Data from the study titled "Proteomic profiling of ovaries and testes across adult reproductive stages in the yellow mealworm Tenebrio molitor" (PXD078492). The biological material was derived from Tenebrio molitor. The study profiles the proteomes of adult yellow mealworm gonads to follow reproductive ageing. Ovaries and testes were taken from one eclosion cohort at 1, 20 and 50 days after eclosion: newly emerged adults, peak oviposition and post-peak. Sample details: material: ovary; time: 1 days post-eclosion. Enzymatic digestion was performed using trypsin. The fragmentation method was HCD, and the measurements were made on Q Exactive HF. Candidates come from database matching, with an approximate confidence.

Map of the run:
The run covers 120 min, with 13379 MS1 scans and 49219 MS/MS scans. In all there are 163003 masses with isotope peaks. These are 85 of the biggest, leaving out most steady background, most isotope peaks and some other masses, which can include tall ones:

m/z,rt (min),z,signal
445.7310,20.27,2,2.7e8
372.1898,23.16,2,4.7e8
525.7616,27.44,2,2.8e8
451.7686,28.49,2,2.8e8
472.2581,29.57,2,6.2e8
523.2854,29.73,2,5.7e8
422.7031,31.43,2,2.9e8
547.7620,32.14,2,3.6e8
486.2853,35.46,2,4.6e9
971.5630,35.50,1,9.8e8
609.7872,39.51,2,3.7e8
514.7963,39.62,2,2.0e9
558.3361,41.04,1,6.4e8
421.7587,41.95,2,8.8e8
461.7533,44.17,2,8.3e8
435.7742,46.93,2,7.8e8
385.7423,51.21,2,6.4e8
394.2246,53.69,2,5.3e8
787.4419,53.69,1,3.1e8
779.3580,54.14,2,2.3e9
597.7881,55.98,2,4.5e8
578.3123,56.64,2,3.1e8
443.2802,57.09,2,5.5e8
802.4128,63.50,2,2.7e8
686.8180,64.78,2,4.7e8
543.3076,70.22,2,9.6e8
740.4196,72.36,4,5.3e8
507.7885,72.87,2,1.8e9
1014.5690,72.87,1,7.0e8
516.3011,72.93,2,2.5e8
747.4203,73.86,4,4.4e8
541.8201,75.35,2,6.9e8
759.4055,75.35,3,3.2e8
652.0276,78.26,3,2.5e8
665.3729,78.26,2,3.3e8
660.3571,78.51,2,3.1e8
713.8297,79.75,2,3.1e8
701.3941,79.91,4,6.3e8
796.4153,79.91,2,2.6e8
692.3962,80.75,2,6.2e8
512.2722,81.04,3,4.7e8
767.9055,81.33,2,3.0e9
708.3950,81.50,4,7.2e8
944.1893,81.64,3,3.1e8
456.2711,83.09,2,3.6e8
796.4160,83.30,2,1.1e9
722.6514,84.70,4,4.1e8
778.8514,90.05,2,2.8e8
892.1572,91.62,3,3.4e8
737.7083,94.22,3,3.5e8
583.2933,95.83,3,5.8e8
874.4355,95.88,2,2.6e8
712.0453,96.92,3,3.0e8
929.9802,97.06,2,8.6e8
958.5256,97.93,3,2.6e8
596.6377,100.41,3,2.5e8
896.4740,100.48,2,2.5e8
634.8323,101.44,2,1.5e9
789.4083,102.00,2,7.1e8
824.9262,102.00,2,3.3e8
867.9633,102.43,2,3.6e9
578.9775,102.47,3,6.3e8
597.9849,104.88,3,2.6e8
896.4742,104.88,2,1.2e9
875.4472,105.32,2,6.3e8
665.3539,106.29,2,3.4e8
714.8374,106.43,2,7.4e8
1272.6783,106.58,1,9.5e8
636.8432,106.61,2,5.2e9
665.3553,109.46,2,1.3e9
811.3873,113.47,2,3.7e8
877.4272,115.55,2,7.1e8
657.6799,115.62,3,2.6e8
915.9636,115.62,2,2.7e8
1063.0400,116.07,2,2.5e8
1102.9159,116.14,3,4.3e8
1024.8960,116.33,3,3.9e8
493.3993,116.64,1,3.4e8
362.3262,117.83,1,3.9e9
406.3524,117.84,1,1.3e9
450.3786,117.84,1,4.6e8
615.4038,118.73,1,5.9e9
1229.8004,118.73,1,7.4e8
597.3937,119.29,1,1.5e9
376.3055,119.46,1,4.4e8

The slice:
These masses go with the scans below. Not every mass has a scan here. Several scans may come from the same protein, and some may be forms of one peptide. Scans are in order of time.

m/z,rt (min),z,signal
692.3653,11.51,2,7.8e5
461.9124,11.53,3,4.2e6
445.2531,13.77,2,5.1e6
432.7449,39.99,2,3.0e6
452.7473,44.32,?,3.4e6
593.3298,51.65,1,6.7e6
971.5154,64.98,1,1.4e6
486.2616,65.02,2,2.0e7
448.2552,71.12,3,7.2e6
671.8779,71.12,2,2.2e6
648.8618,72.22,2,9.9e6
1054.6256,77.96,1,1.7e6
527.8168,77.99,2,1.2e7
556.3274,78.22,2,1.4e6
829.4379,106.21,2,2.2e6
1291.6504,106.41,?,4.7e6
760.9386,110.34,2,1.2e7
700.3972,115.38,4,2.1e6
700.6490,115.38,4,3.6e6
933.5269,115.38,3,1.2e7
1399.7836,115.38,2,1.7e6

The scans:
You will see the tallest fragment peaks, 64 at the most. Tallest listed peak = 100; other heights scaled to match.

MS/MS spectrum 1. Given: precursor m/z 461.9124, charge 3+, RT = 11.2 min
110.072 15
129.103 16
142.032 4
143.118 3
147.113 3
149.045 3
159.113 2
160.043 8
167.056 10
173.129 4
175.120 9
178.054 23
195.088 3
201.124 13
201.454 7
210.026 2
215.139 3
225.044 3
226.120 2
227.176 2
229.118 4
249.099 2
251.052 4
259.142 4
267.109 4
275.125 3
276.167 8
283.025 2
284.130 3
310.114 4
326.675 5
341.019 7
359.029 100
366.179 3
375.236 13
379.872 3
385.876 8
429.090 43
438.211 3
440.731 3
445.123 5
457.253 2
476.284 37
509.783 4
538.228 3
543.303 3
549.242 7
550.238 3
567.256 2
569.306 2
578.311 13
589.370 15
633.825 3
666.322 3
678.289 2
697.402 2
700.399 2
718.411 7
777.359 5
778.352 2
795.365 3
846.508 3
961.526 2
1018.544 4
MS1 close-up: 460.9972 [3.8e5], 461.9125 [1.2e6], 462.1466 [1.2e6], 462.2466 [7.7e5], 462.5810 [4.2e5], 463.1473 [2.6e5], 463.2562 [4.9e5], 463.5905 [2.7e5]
Candidates, best first:
* VEHGDKEITVTR (confidence 0.99)
Protein: Electron transfer flavoprotein subunit beta (GEV33_008765, A0A8J6HG39)
Fragment annotation: 110.072 (immonium H), 175.120 (y1), 201.124 (a2), 229.118 (b2), 259.142 (y2-NH3), 276.167 (y2), 310.114 (internal HGD), 366.179 (b3), 375.236 (y3), 385.876 (y10+++), 438.211 (internal HGDK), 476.284 (y4), 509.783 (y9++), 538.228 (b5), 569.306 (y10-H2O++), 578.311 (y10++), 589.370 (y5), 633.825 (y11-H2O++), 666.322 (b6), 700.399 (y6-H2O), 718.411 (y6), 777.359 (b7-H2O), 795.365 (b7), 846.508 (y7), 961.526 (y8)

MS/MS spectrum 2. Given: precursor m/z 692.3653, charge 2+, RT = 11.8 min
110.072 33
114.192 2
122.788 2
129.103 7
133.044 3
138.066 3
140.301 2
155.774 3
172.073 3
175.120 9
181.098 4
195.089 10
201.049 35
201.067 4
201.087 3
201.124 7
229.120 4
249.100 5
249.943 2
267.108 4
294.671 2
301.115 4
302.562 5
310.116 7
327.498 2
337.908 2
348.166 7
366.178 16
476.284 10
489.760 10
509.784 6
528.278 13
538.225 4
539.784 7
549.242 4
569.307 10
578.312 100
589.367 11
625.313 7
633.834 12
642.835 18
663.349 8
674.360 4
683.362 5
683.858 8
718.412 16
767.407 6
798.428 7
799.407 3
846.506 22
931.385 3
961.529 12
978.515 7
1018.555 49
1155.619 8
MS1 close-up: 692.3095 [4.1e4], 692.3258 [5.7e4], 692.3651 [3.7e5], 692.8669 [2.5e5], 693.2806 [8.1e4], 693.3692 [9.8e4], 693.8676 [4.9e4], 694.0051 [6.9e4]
The same neutral mass as scan 1, at another charge. Shared peaks include that scan's y1, y4, y5, y6, y7, y8, y9++ and y10++.
Candidates, best first:
* VEHGDKEITVTR (confidence 0.99)
Protein: Electron transfer flavoprotein subunit beta (GEV33_008765, A0A8J6HG39)
Fragment annotation: 110.072 (immonium H), 175.120 (y1), 195.089 (internal HG), 201.124 (a2), 229.120 (b2), 249.100 (internal EH-H2O), 267.108 (internal EH), 310.116 (internal HGD), 348.166 (b3-H2O), 366.178 (b3), 476.284 (y4), 509.784 (y9++), 538.225 (b5), 569.307 (y10-H2O++), 578.312 (y10++), 589.367 (y5), 633.834 (y11-H2O++), 642.835 (y11++), 683.362 (precursor-H2O++), 683.858 (precursor-NH3++), 718.412 (y6), 846.506 (y7), 961.529 (y8), 1018.555 (y9), 1155.619 (y10)

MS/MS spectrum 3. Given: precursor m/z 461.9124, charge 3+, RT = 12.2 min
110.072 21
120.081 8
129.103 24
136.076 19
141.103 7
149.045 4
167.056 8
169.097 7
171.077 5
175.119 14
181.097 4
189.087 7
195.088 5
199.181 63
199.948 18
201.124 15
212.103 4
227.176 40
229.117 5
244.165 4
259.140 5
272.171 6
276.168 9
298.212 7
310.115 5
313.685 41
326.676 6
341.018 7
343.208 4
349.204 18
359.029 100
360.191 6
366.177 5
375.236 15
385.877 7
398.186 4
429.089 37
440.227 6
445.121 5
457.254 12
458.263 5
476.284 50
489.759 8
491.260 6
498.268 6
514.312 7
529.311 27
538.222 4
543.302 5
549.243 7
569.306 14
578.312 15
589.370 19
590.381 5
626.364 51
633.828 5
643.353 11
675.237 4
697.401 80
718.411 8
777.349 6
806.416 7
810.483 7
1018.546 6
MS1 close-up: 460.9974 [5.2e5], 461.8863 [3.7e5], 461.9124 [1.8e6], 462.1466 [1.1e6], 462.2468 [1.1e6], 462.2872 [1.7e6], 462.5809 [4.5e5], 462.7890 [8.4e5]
The same precursor as scan 1. Recurring here: scan 1's y1, y2, y3, y4, y5, y6, y10++ and y10+++.
Candidates, best first:
* VEHGDKEITVTR (confidence 0.99)
Protein: Electron transfer flavoprotein subunit beta (GEV33_008765, A0A8J6HG39)
Fragment annotation: 110.072 (immonium H), 175.119 (y1), 201.124 (a2), 212.103 (b4++), 229.117 (b2), 259.140 (y2-NH3), 276.168 (y2), 310.115 (internal HGD), 366.177 (b3), 375.236 (y3), 385.877 (y10+++), 398.186 (b7++), 476.284 (y4), 538.222 (b5), 569.306 (y10-H2O++), 578.312 (y10++), 589.370 (y5), 633.828 (y11-H2O++), 718.411 (y6), 777.349 (b7-H2O), 1018.546 (y9)

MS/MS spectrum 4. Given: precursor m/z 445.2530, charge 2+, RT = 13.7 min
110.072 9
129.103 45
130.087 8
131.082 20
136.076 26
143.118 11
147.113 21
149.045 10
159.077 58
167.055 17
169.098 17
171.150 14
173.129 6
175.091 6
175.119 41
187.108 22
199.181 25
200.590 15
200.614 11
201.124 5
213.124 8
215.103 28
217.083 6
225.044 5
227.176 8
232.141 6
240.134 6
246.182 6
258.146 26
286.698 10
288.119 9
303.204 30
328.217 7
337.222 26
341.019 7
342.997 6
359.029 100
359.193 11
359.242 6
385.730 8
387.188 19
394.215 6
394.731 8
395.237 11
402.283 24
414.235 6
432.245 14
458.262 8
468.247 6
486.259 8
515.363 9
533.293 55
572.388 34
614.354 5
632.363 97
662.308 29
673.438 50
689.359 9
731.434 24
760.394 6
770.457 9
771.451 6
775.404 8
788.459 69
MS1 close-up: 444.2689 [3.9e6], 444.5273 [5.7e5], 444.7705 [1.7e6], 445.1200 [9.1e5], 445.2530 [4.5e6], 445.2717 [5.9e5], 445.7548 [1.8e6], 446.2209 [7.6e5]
Candidates, best first:
* TGVVTEGVK (confidence 0.99)
Protein: Electron transfer flavoprotein subunit beta (GEV33_008765, A0A8J6HG39)
Fragment annotation: 129.103 (y1-H2O), 130.087 (y1-NH3), 131.082 (a2), 147.113 (y1), 159.077 (b2), 240.134 (b3-H2O), 246.182 (y2), 258.146 (b3), 288.119 (internal TEG), 303.204 (y3), 387.188 (internal VTEG), 394.731 (y8++), 414.235 (y4-H2O), 432.245 (y4), 458.262 (b5), 533.293 (y5), 614.354 (y6-H2O), 632.363 (y6), 731.434 (y7), 788.459 (y8)
Apparently also in the isolation window: VDTGIVKR (2+, m/z 444.27): 175.119 (y1), 215.103 (b2), 402.283 (y3), 486.259 (b5), 572.388 (y5), 673.438 (y6)

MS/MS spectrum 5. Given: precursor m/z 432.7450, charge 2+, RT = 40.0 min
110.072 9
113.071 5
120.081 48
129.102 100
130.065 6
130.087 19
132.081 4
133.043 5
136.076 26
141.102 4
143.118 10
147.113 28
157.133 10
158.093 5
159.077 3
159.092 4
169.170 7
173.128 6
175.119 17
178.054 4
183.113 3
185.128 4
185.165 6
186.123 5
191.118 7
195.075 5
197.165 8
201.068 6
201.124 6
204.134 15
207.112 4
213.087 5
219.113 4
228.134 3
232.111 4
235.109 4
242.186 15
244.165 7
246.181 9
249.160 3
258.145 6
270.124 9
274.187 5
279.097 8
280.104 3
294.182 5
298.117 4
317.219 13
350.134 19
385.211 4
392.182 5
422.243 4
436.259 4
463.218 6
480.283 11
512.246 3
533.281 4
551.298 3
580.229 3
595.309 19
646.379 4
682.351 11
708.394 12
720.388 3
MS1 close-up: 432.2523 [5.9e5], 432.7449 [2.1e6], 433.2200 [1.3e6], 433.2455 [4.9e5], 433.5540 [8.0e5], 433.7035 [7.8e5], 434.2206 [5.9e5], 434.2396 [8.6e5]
Candidates, best first:
* (cam)-VIDYAVK (confidence 0.90)
Protein: Electron transfer flavoprotein subunit beta (GEV33_008765, A0A8J6HG39)
Fragment annotation: 129.102 (a1), 130.087 (y1-NH3), 136.076 (immonium Y), 147.113 (y1), 207.112 (internal YA-CO), 235.109 (internal YA), 242.186 (a2), 246.181 (y2), 279.097 (internal DY), 317.219 (y3), 350.134 (internal DYA), 385.211 (b3), 392.182 (internal IDY), 463.218 (internal IDYA), 480.283 (y4), 595.309 (y5), 708.394 (y6)

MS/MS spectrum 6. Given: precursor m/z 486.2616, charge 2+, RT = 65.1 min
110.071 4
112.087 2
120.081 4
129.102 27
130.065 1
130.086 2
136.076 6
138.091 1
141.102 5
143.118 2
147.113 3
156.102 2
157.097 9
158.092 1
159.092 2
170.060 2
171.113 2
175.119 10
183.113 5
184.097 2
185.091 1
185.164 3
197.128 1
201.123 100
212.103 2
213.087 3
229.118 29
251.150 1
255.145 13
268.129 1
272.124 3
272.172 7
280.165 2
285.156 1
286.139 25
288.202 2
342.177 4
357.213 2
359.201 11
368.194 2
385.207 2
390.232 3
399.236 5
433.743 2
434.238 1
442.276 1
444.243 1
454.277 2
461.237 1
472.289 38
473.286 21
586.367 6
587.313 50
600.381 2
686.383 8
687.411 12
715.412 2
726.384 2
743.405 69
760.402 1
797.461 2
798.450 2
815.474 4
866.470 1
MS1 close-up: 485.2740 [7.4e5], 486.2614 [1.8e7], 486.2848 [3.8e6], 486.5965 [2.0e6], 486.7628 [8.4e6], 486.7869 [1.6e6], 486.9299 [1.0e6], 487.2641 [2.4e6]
Candidates, best first:
* DLGVDISPR (confidence 0.99)
Protein: Electron transfer flavoprotein subunit beta (GEV33_008765, A0A8J6HG39)
Fragment annotation: 112.087 (immonium R-NH3), 129.102 (internal GV-CO), 143.118 (internal LG-CO), 157.097 (internal GV), 158.092 (y1-NH3), 171.113 (internal LG), 175.119 (y1), 185.091 (internal SP), 201.123 (a2), 229.118 (b2), 255.145 (y2-NH3), 268.129 (b3-H2O), 272.124 (internal GVD), 272.172 (y2), 285.156 (y5-H2O++), 286.139 (b3), 342.177 (y3-NH3), 357.213 (a4), 359.201 (y3), 385.207 (b4), 454.277 (y4-H2O), 472.289 (y4), 587.313 (y5), 686.383 (y6), 726.384 (y7-NH3), 743.405 (y7)

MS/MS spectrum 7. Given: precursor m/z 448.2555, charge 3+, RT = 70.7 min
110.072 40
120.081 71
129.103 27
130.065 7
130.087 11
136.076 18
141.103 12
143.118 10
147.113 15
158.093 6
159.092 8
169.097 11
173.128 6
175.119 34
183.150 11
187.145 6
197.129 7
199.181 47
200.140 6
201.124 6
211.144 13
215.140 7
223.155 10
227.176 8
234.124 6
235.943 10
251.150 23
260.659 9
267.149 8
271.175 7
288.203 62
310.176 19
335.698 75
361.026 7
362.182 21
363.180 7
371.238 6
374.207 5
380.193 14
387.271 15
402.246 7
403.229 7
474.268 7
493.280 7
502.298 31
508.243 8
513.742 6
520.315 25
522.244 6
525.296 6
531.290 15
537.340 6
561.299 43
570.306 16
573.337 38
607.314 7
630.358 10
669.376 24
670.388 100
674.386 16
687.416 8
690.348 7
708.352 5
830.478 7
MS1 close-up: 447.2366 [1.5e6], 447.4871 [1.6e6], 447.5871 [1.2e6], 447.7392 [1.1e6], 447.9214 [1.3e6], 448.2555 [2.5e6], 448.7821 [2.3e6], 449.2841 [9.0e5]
Candidates, best first:
* C(cam)KLPAVISADLR (confidence 0.99)
Protein: Electron transfer flavoprotein subunit beta (GEV33_008765, A0A8J6HG39)
Fragment annotation: 158.093 (y1-NH3), 175.119 (y1), 271.175 (y2-NH3), 288.203 (y2), 403.229 (y3), 474.268 (y4), 561.299 (y5), 570.306 (b5), 669.376 (b6), 674.386 (y6)
Apparently also in the isolation window: HLEINPDHSIVENLR (4+, m/z 447.24): 251.150 (b2), 380.193 (b3), 402.246 (y3), 493.280 (b4), 531.290 (y4), 630.358 (y5), 830.478 (y7)

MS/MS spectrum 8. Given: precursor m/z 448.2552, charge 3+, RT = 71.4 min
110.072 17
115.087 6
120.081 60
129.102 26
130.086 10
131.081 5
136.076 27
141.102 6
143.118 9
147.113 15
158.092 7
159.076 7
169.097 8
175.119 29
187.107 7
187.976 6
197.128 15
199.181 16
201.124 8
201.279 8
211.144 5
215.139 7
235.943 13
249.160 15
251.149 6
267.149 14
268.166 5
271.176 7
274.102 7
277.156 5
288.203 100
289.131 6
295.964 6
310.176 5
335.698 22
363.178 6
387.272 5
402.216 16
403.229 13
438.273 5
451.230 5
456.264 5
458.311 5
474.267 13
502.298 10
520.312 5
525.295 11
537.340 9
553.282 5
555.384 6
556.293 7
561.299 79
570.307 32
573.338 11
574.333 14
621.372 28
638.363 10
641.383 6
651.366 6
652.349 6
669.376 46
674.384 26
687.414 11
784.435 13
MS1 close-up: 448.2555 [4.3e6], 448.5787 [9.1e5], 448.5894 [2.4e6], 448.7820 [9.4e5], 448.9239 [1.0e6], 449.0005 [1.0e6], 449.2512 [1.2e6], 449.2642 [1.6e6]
Same precursor as scan 7. The peaks in common include scan 7's b5, b6, y1, y2, y3, y4, y5 and y6.
Candidates, best first:
* C(cam)KLPAVISADLR (confidence 0.99)
Protein: Electron transfer flavoprotein subunit beta (GEV33_008765, A0A8J6HG39)
Fragment annotation: 131.081 (internal SA-CO), 141.102 (internal PA-CO), 158.092 (y1-NH3), 159.076 (internal SA), 169.097 (internal PA), 175.119 (y1), 201.124 (internal IS), 211.144 (internal LP), 268.166 (internal PAV), 271.176 (y2-NH3), 274.102 (internal SAD), 288.203 (y2), 289.131 (b2), 402.216 (b3), 403.229 (y3), 474.267 (y4), 553.282 (b5-NH3), 561.299 (y5), 570.307 (b5), 641.383 (a6), 651.366 (b6-H2O), 652.349 (b6-NH3), 669.376 (b6), 674.384 (y6)

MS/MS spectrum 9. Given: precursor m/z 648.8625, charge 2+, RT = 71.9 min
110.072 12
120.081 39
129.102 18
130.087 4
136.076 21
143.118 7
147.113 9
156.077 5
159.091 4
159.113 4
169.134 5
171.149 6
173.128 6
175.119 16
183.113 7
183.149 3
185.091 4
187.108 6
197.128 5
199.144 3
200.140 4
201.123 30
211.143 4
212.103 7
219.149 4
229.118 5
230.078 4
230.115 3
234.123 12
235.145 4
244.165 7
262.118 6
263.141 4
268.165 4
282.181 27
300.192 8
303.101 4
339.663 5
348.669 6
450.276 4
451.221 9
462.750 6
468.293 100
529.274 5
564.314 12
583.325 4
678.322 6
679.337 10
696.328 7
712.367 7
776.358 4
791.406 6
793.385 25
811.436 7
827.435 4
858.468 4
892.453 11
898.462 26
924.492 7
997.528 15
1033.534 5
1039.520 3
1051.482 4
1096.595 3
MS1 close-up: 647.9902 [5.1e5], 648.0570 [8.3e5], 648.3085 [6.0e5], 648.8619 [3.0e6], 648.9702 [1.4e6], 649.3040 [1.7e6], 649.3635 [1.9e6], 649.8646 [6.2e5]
Candidates, best first:
* ISVVSVEDPPVR (confidence 0.99)
Protein: Electron transfer flavoprotein subunit beta (GEV33_008765, A0A8J6HG39)
Fragment annotation: 159.113 (internal SV-CO), 169.134 (internal PV-CO), 171.149 (internal VV-CO), 173.128 (a2), 175.119 (y1), 183.113 (b2-H2O), 187.108 (internal SV), 197.128 (internal PV), 199.144 (internal VV), 201.123 (b2), 229.118 (internal VE), 282.181 (b3-H2O), 300.192 (b3), 468.293 (y4), 583.325 (y5), 712.367 (y6), 811.436 (y7), 898.462 (y8), 997.528 (y9), 1096.595 (y10)

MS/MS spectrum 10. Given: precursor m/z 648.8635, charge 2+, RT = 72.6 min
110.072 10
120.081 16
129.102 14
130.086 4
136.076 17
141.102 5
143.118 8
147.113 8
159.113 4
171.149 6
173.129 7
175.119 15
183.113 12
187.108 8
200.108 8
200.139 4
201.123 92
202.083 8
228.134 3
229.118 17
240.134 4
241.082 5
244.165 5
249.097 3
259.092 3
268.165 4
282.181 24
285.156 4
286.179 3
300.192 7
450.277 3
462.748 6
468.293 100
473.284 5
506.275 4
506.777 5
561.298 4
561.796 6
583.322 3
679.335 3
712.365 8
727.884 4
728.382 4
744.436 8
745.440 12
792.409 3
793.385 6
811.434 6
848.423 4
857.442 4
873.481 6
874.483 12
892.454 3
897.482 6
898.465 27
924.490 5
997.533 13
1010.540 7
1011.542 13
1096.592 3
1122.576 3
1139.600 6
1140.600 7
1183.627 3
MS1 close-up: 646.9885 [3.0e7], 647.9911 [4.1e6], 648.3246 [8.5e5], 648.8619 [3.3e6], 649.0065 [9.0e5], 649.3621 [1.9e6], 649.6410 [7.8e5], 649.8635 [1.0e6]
Same precursor as scan 9. Recurring here: scan 9's y1, y4, y5, y6, y7, y8, y9 and y10.
Candidates, best first:
* ISVVSVEDPPVR (confidence 0.99)
Protein: Electron transfer flavoprotein subunit beta (GEV33_008765, A0A8J6HG39)
Fragment annotation: 159.113 (internal SV-CO), 173.129 (a2), 175.119 (y1), 183.113 (b2-H2O), 187.108 (internal SV), 201.123 (b2), 229.118 (internal VE), 268.165 (internal SVV-H2O), 282.181 (b3-H2O), 286.179 (internal SVV), 300.192 (b3), 468.293 (y4), 583.322 (y5), 712.365 (y6), 811.434 (y7), 898.465 (y8), 997.533 (y9), 1096.592 (y10), 1183.627 (y11)

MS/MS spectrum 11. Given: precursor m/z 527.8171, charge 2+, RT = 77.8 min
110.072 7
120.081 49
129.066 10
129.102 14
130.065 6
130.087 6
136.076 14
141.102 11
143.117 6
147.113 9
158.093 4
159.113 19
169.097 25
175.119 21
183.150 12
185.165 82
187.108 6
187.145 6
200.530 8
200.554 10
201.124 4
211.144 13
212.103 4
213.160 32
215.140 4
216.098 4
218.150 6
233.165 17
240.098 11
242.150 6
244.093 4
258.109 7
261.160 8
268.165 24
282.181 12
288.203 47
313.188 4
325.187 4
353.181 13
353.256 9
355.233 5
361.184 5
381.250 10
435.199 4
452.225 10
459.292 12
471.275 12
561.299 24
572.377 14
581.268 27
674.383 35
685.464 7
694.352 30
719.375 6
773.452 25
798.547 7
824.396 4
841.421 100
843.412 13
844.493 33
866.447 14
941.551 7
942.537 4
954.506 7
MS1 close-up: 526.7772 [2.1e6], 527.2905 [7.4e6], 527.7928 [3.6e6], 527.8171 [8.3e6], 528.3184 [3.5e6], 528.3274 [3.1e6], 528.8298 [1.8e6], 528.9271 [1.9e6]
Against scan 8, the neutral mass is about 288.12 Da lighter. Recurring here: that scan's y1, y2, y5 and y6. Moved by the same mass: that scan's b5 to 282.181 (b3 here), b6 to 381.250 (b4 here).
Candidates, best first:
* LPAVISADLR (confidence 0.99)
Protein: Electron transfer flavoprotein subunit beta (GEV33_008765, A0A8J6HG39)
Fragment annotation: 158.093 (y1-NH3), 175.119 (y1), 183.150 (a2), 211.144 (b2), 268.165 (internal PAV), 282.181 (b3), 288.203 (y2), 353.256 (a4), 381.250 (b4), 471.275 (y9++), 561.299 (y5), 674.383 (y6), 773.452 (y7), 844.493 (y8)
Apparently also in the isolation window: VIFLENYR (2+, m/z 527.29): 213.160 (b2), 452.225 (y3), 581.268 (y4), 694.352 (y5), 841.421 (y6), 954.506 (y7)

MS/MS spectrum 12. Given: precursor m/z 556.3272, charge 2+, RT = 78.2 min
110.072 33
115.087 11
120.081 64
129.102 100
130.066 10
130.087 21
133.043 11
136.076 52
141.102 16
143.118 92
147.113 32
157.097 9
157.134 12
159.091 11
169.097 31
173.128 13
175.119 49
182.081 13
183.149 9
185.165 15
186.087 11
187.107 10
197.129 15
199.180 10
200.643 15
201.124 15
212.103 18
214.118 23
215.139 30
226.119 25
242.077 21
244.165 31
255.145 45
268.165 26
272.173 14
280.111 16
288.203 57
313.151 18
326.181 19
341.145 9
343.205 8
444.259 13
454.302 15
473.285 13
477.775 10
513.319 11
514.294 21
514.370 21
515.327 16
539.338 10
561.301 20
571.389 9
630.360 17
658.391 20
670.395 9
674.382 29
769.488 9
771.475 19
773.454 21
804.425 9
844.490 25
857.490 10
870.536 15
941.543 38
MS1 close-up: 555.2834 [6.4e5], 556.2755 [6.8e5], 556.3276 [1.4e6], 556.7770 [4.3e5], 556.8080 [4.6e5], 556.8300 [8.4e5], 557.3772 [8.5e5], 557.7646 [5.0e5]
Against scan 11, this peptide measures about 57.02 Da heavier. Shared peaks include scan 11's y1, y2, y5, y6, y7 and y8. Moved by the same mass: that scan's b2 to 268.165.
Candidates, best first:
* (cam)-LPAVISADLR (confidence 0.85)
Protein: Electron transfer flavoprotein subunit beta (GEV33_008765, A0A8J6HG39)
Fragment annotation: 143.118 (a1), 175.119 (y1), 268.165 (b2), 288.203 (y2), 561.301 (y5), 674.382 (y6), 773.454 (y7), 844.490 (y8), 941.543 (y9)

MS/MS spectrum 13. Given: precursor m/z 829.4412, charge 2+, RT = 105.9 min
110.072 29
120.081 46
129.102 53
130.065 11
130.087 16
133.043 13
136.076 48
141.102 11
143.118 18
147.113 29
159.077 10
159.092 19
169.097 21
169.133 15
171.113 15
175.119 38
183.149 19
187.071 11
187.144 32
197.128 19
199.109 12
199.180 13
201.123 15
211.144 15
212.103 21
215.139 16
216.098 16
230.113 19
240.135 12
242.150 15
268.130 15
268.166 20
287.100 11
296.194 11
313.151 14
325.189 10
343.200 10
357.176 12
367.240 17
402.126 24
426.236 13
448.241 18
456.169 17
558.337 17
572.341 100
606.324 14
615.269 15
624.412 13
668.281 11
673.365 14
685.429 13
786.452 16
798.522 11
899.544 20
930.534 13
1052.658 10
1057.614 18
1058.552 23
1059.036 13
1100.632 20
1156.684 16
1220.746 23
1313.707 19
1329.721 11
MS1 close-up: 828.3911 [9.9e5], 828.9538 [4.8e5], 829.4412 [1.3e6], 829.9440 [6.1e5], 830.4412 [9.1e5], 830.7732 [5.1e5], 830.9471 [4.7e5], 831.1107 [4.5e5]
Candidates, best first:
* DGNDVVC(cam)VLIPSQIK picked at isotope +1 (confidence 0.90)
Protein: MD-2-related lipid-recognition domain-containing protein (GEV33_011342, A0A8J6H455)
Fragment annotation: 129.102 (y1-H2O), 130.087 (y1-NH3), 133.043 (immonium C(cam)), 147.113 (y1), 287.100 (b3), 402.126 (b4), 572.341 (y5), 685.429 (y6), 798.522 (y7), 1057.614 (y9), 1156.684 (y10)

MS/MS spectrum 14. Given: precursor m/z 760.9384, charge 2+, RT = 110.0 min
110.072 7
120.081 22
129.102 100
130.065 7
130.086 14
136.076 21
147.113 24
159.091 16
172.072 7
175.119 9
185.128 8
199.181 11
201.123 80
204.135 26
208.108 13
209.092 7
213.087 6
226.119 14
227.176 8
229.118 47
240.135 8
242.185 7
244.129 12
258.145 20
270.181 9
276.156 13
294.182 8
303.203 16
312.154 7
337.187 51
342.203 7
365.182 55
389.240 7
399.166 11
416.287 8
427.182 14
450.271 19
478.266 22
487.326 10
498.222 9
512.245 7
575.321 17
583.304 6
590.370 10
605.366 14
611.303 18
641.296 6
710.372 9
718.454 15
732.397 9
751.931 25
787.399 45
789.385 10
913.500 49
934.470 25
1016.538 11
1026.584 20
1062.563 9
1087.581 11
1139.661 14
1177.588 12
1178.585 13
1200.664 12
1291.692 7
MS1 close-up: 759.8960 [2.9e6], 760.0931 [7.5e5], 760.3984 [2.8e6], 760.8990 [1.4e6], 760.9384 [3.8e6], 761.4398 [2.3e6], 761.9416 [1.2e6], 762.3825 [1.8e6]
Candidates, best first:
* QPGVILPDVDALVGK (confidence 0.99)
Protein: Electron transfer flavoprotein subunit beta (GEV33_008765, A0A8J6HG39)
Fragment annotation: 129.102 (y1-H2O), 130.086 (y1-NH3), 147.113 (y1), 204.135 (y2), 208.108 (b2-H2O), 209.092 (b2-NH3), 226.119 (b2), 270.181 (internal GVI), 303.203 (y3), 312.154 (internal PDV), 365.182 (b4-NH3), 416.287 (y4), 427.182 (internal PDVD), 478.266 (b5-NH3), 487.326 (y5), 498.222 (internal PDVDA), 590.370 (b6-H2O), 611.303 (internal PDVDAL), 751.931 (precursor-H2O++), 913.500 (y9), 1016.538 (b10-H2O), 1026.584 (y10), 1087.581 (b11-H2O), 1139.661 (y11), 1200.664 (b12-H2O)

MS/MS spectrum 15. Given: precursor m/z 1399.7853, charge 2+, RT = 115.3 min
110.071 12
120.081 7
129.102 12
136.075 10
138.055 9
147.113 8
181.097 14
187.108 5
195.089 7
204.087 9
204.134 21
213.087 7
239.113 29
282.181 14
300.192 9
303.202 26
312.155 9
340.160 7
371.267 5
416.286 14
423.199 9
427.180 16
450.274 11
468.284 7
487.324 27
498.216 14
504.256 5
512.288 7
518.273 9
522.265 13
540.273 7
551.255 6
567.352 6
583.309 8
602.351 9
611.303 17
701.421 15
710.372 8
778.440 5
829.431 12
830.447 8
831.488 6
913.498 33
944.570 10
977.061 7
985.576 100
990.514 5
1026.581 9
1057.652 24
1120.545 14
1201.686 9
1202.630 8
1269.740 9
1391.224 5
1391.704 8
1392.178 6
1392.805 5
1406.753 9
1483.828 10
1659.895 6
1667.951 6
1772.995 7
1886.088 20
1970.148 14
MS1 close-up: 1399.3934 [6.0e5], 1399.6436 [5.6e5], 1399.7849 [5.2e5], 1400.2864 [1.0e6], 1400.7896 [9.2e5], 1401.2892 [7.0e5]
Relative to scan 14, the neutral mass is about 1277.69 Da heavier. Recurring here: scan 14's y1, y2, y3, y4, y5, y9 and y10.
Candidates, best first:
* ISVVSVEDPPVRQPGVILPDVDALVGK (confidence 0.99)
Protein: Electron transfer flavoprotein subunit beta (GEV33_008765, A0A8J6HG39)
Fragment annotation: 129.102 (y1-H2O), 147.113 (y1), 187.108 (y2-NH3), 204.134 (y2), 213.087 (internal DP), 282.181 (b3-H2O), 300.192 (b3), 303.202 (y3), 312.155 (internal PDV), 416.286 (y4), 427.180 (internal PDVD), 468.284 (b5-H2O), 487.324 (y5), 498.216 (internal PDVDA), 567.352 (b6-H2O), 602.351 (y6), 611.303 (internal PDVDAL), 701.421 (y7), 829.431 (b8), 830.447 (b16++), 913.498 (y9), 977.061 (y19-NH3++), 985.576 (y19++), 1026.581 (y10), 1392.805 (y14), 1406.753 (b13), 1659.895 (b16), 1772.995 (b17), 1886.088 (b18), 1970.148 (y19)

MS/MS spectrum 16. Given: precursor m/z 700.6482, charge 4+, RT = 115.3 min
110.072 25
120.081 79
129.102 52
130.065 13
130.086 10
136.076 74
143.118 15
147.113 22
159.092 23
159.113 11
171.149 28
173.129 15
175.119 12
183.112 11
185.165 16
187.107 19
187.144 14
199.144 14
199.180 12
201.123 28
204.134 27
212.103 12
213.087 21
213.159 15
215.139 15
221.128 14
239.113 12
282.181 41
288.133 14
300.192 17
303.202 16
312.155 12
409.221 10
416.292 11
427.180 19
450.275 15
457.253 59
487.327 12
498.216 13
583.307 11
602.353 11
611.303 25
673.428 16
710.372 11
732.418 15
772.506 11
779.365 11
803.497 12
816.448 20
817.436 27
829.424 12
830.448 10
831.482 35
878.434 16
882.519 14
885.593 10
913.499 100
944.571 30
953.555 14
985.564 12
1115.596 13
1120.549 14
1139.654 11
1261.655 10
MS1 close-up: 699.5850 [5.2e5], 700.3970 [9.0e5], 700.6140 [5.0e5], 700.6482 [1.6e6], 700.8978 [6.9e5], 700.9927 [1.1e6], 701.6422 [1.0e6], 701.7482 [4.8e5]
Candidates, best first:
* ISVVSVEDPPVRQPGVILPDVDALVGK picked at isotope +1 (confidence 0.90)
Protein: Electron transfer flavoprotein subunit beta (GEV33_008765, A0A8J6HG39)
Fragment annotation: 129.102 (y1-H2O), 130.086 (y1-NH3), 147.113 (y1), 173.129 (a2), 183.112 (b2-H2O), 187.107 (y2-NH3), 201.123 (b2), 204.134 (y2), 282.181 (b3-H2O), 300.192 (b3), 303.202 (y3), 312.155 (internal PDV), 416.292 (y4), 427.180 (internal PDVD), 457.253 (y9++), 487.327 (y5), 498.216 (internal PDVDA), 602.353 (y6), 611.303 (internal PDVDAL), 816.448 (y8), 829.424 (b8), 830.448 (b16++), 913.499 (y9), 985.564 (y19++), 1139.654 (y11)

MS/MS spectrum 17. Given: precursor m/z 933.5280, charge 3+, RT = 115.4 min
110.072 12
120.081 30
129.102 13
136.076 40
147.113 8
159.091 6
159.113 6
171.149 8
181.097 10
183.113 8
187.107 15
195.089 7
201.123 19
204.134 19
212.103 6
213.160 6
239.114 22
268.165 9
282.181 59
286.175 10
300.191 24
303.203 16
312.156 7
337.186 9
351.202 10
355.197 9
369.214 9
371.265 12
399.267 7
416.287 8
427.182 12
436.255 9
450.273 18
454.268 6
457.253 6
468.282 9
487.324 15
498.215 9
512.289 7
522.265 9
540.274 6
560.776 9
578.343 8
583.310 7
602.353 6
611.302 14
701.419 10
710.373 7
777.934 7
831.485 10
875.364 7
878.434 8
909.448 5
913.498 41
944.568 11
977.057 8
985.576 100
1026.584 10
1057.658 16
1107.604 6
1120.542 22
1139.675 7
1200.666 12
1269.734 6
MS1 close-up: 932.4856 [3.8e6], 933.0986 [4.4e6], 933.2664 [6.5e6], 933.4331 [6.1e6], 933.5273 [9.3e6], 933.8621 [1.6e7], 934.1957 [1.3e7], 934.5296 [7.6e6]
Same neutral mass as scan 15, at another charge and at about the same time. Shared peaks include scan 15's y3, y4, y5, y6, y7, y9, y10 and y19++.
Candidates, best first:
* ISVVSVEDPPVRQPGVILPDVDALVGK (confidence 0.99)
Protein: Electron transfer flavoprotein subunit beta (GEV33_008765, A0A8J6HG39)
Fragment annotation: 129.102 (y1-H2O), 147.113 (y1), 183.113 (b2-H2O), 187.107 (y2-NH3), 201.123 (b2), 204.134 (y2), 213.160 (internal VI), 282.181 (b3-H2O), 286.175 (y3-NH3), 300.191 (b3), 303.203 (y3), 312.156 (internal PDV), 416.287 (y4), 427.182 (internal PDVD), 457.253 (y9++), 468.282 (b5-H2O), 487.324 (y5), 578.343 (internal PPVRQ), 602.353 (y6), 611.302 (internal PDVDAL), 701.419 (y7), 913.498 (y9), 977.057 (y19-NH3++), 985.576 (y19++), 1026.584 (y10), 1107.604 (y21++), 1139.675 (y11), 1200.666 (y23++)

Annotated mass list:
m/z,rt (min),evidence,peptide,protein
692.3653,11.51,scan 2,VEHGDKEITVTR,Electron transfer flavoprotein subunit beta (A0A8J6HG39)
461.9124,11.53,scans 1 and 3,VEHGDKEITVTR,Electron transfer flavoprotein subunit beta (A0A8J6HG39)
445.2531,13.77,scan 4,TGVVTEGVK,Electron transfer flavoprotein subunit beta (A0A8J6HG39)
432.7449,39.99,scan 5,(cam)-VIDYAVK,Electron transfer flavoprotein subunit beta (A0A8J6HG39)
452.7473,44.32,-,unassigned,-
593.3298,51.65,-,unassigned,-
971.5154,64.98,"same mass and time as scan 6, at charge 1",DLGVDISPR,Electron transfer flavoprotein subunit beta (A0A8J6HG39)
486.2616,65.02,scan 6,DLGVDISPR,Electron transfer flavoprotein subunit beta (A0A8J6HG39)
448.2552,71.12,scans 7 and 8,C(cam)KLPAVISADLR,Electron transfer flavoprotein subunit beta (A0A8J6HG39)
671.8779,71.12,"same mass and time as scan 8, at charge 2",C(cam)KLPAVISADLR,Electron transfer flavoprotein subunit beta (A0A8J6HG39)
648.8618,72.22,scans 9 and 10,ISVVSVEDPPVR,Electron transfer flavoprotein subunit beta (A0A8J6HG39)
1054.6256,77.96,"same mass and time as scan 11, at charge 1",LPAVISADLR,Electron transfer flavoprotein subunit beta (A0A8J6HG39)
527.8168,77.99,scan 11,LPAVISADLR,Electron transfer flavoprotein subunit beta (A0A8J6HG39)
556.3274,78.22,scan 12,(cam)-LPAVISADLR,Electron transfer flavoprotein subunit beta (A0A8J6HG39)
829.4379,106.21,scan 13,DGNDVVC(cam)VLIPSQIK picked at isotope +1,MD-2-related lipid-recognition domain-containing protein (A0A8J6H455)
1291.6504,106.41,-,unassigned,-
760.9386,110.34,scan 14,QPGVILPDVDALVGK,Electron transfer flavoprotein subunit beta (A0A8J6HG39)
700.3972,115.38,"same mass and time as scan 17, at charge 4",ISVVSVEDPPVRQPGVILPDVDALVGK,Electron transfer flavoprotein subunit beta (A0A8J6HG39)
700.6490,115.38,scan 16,ISVVSVEDPPVRQPGVILPDVDALVGK picked at isotope +1,Electron transfer flavoprotein subunit beta (A0A8J6HG39)
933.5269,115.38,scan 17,ISVVSVEDPPVRQPGVILPDVDALVGK,Electron transfer flavoprotein subunit beta (A0A8J6HG39)
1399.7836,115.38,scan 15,ISVVSVEDPPVRQPGVILPDVDALVGK,Electron transfer flavoprotein subunit beta (A0A8J6HG39)

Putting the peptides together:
- Scans 1, 2, 3, 4, 5, 6, 7, 8, 9, 10, 11, 12, 14, 15, 16 and 17: 9 peptides of Electron transfer flavoprotein subunit beta (GEV33_008765, A0A8J6HG39). These scans cover residues 115-121, 129-137, 255-266, 277-288 and 315-350 of its 357 residues.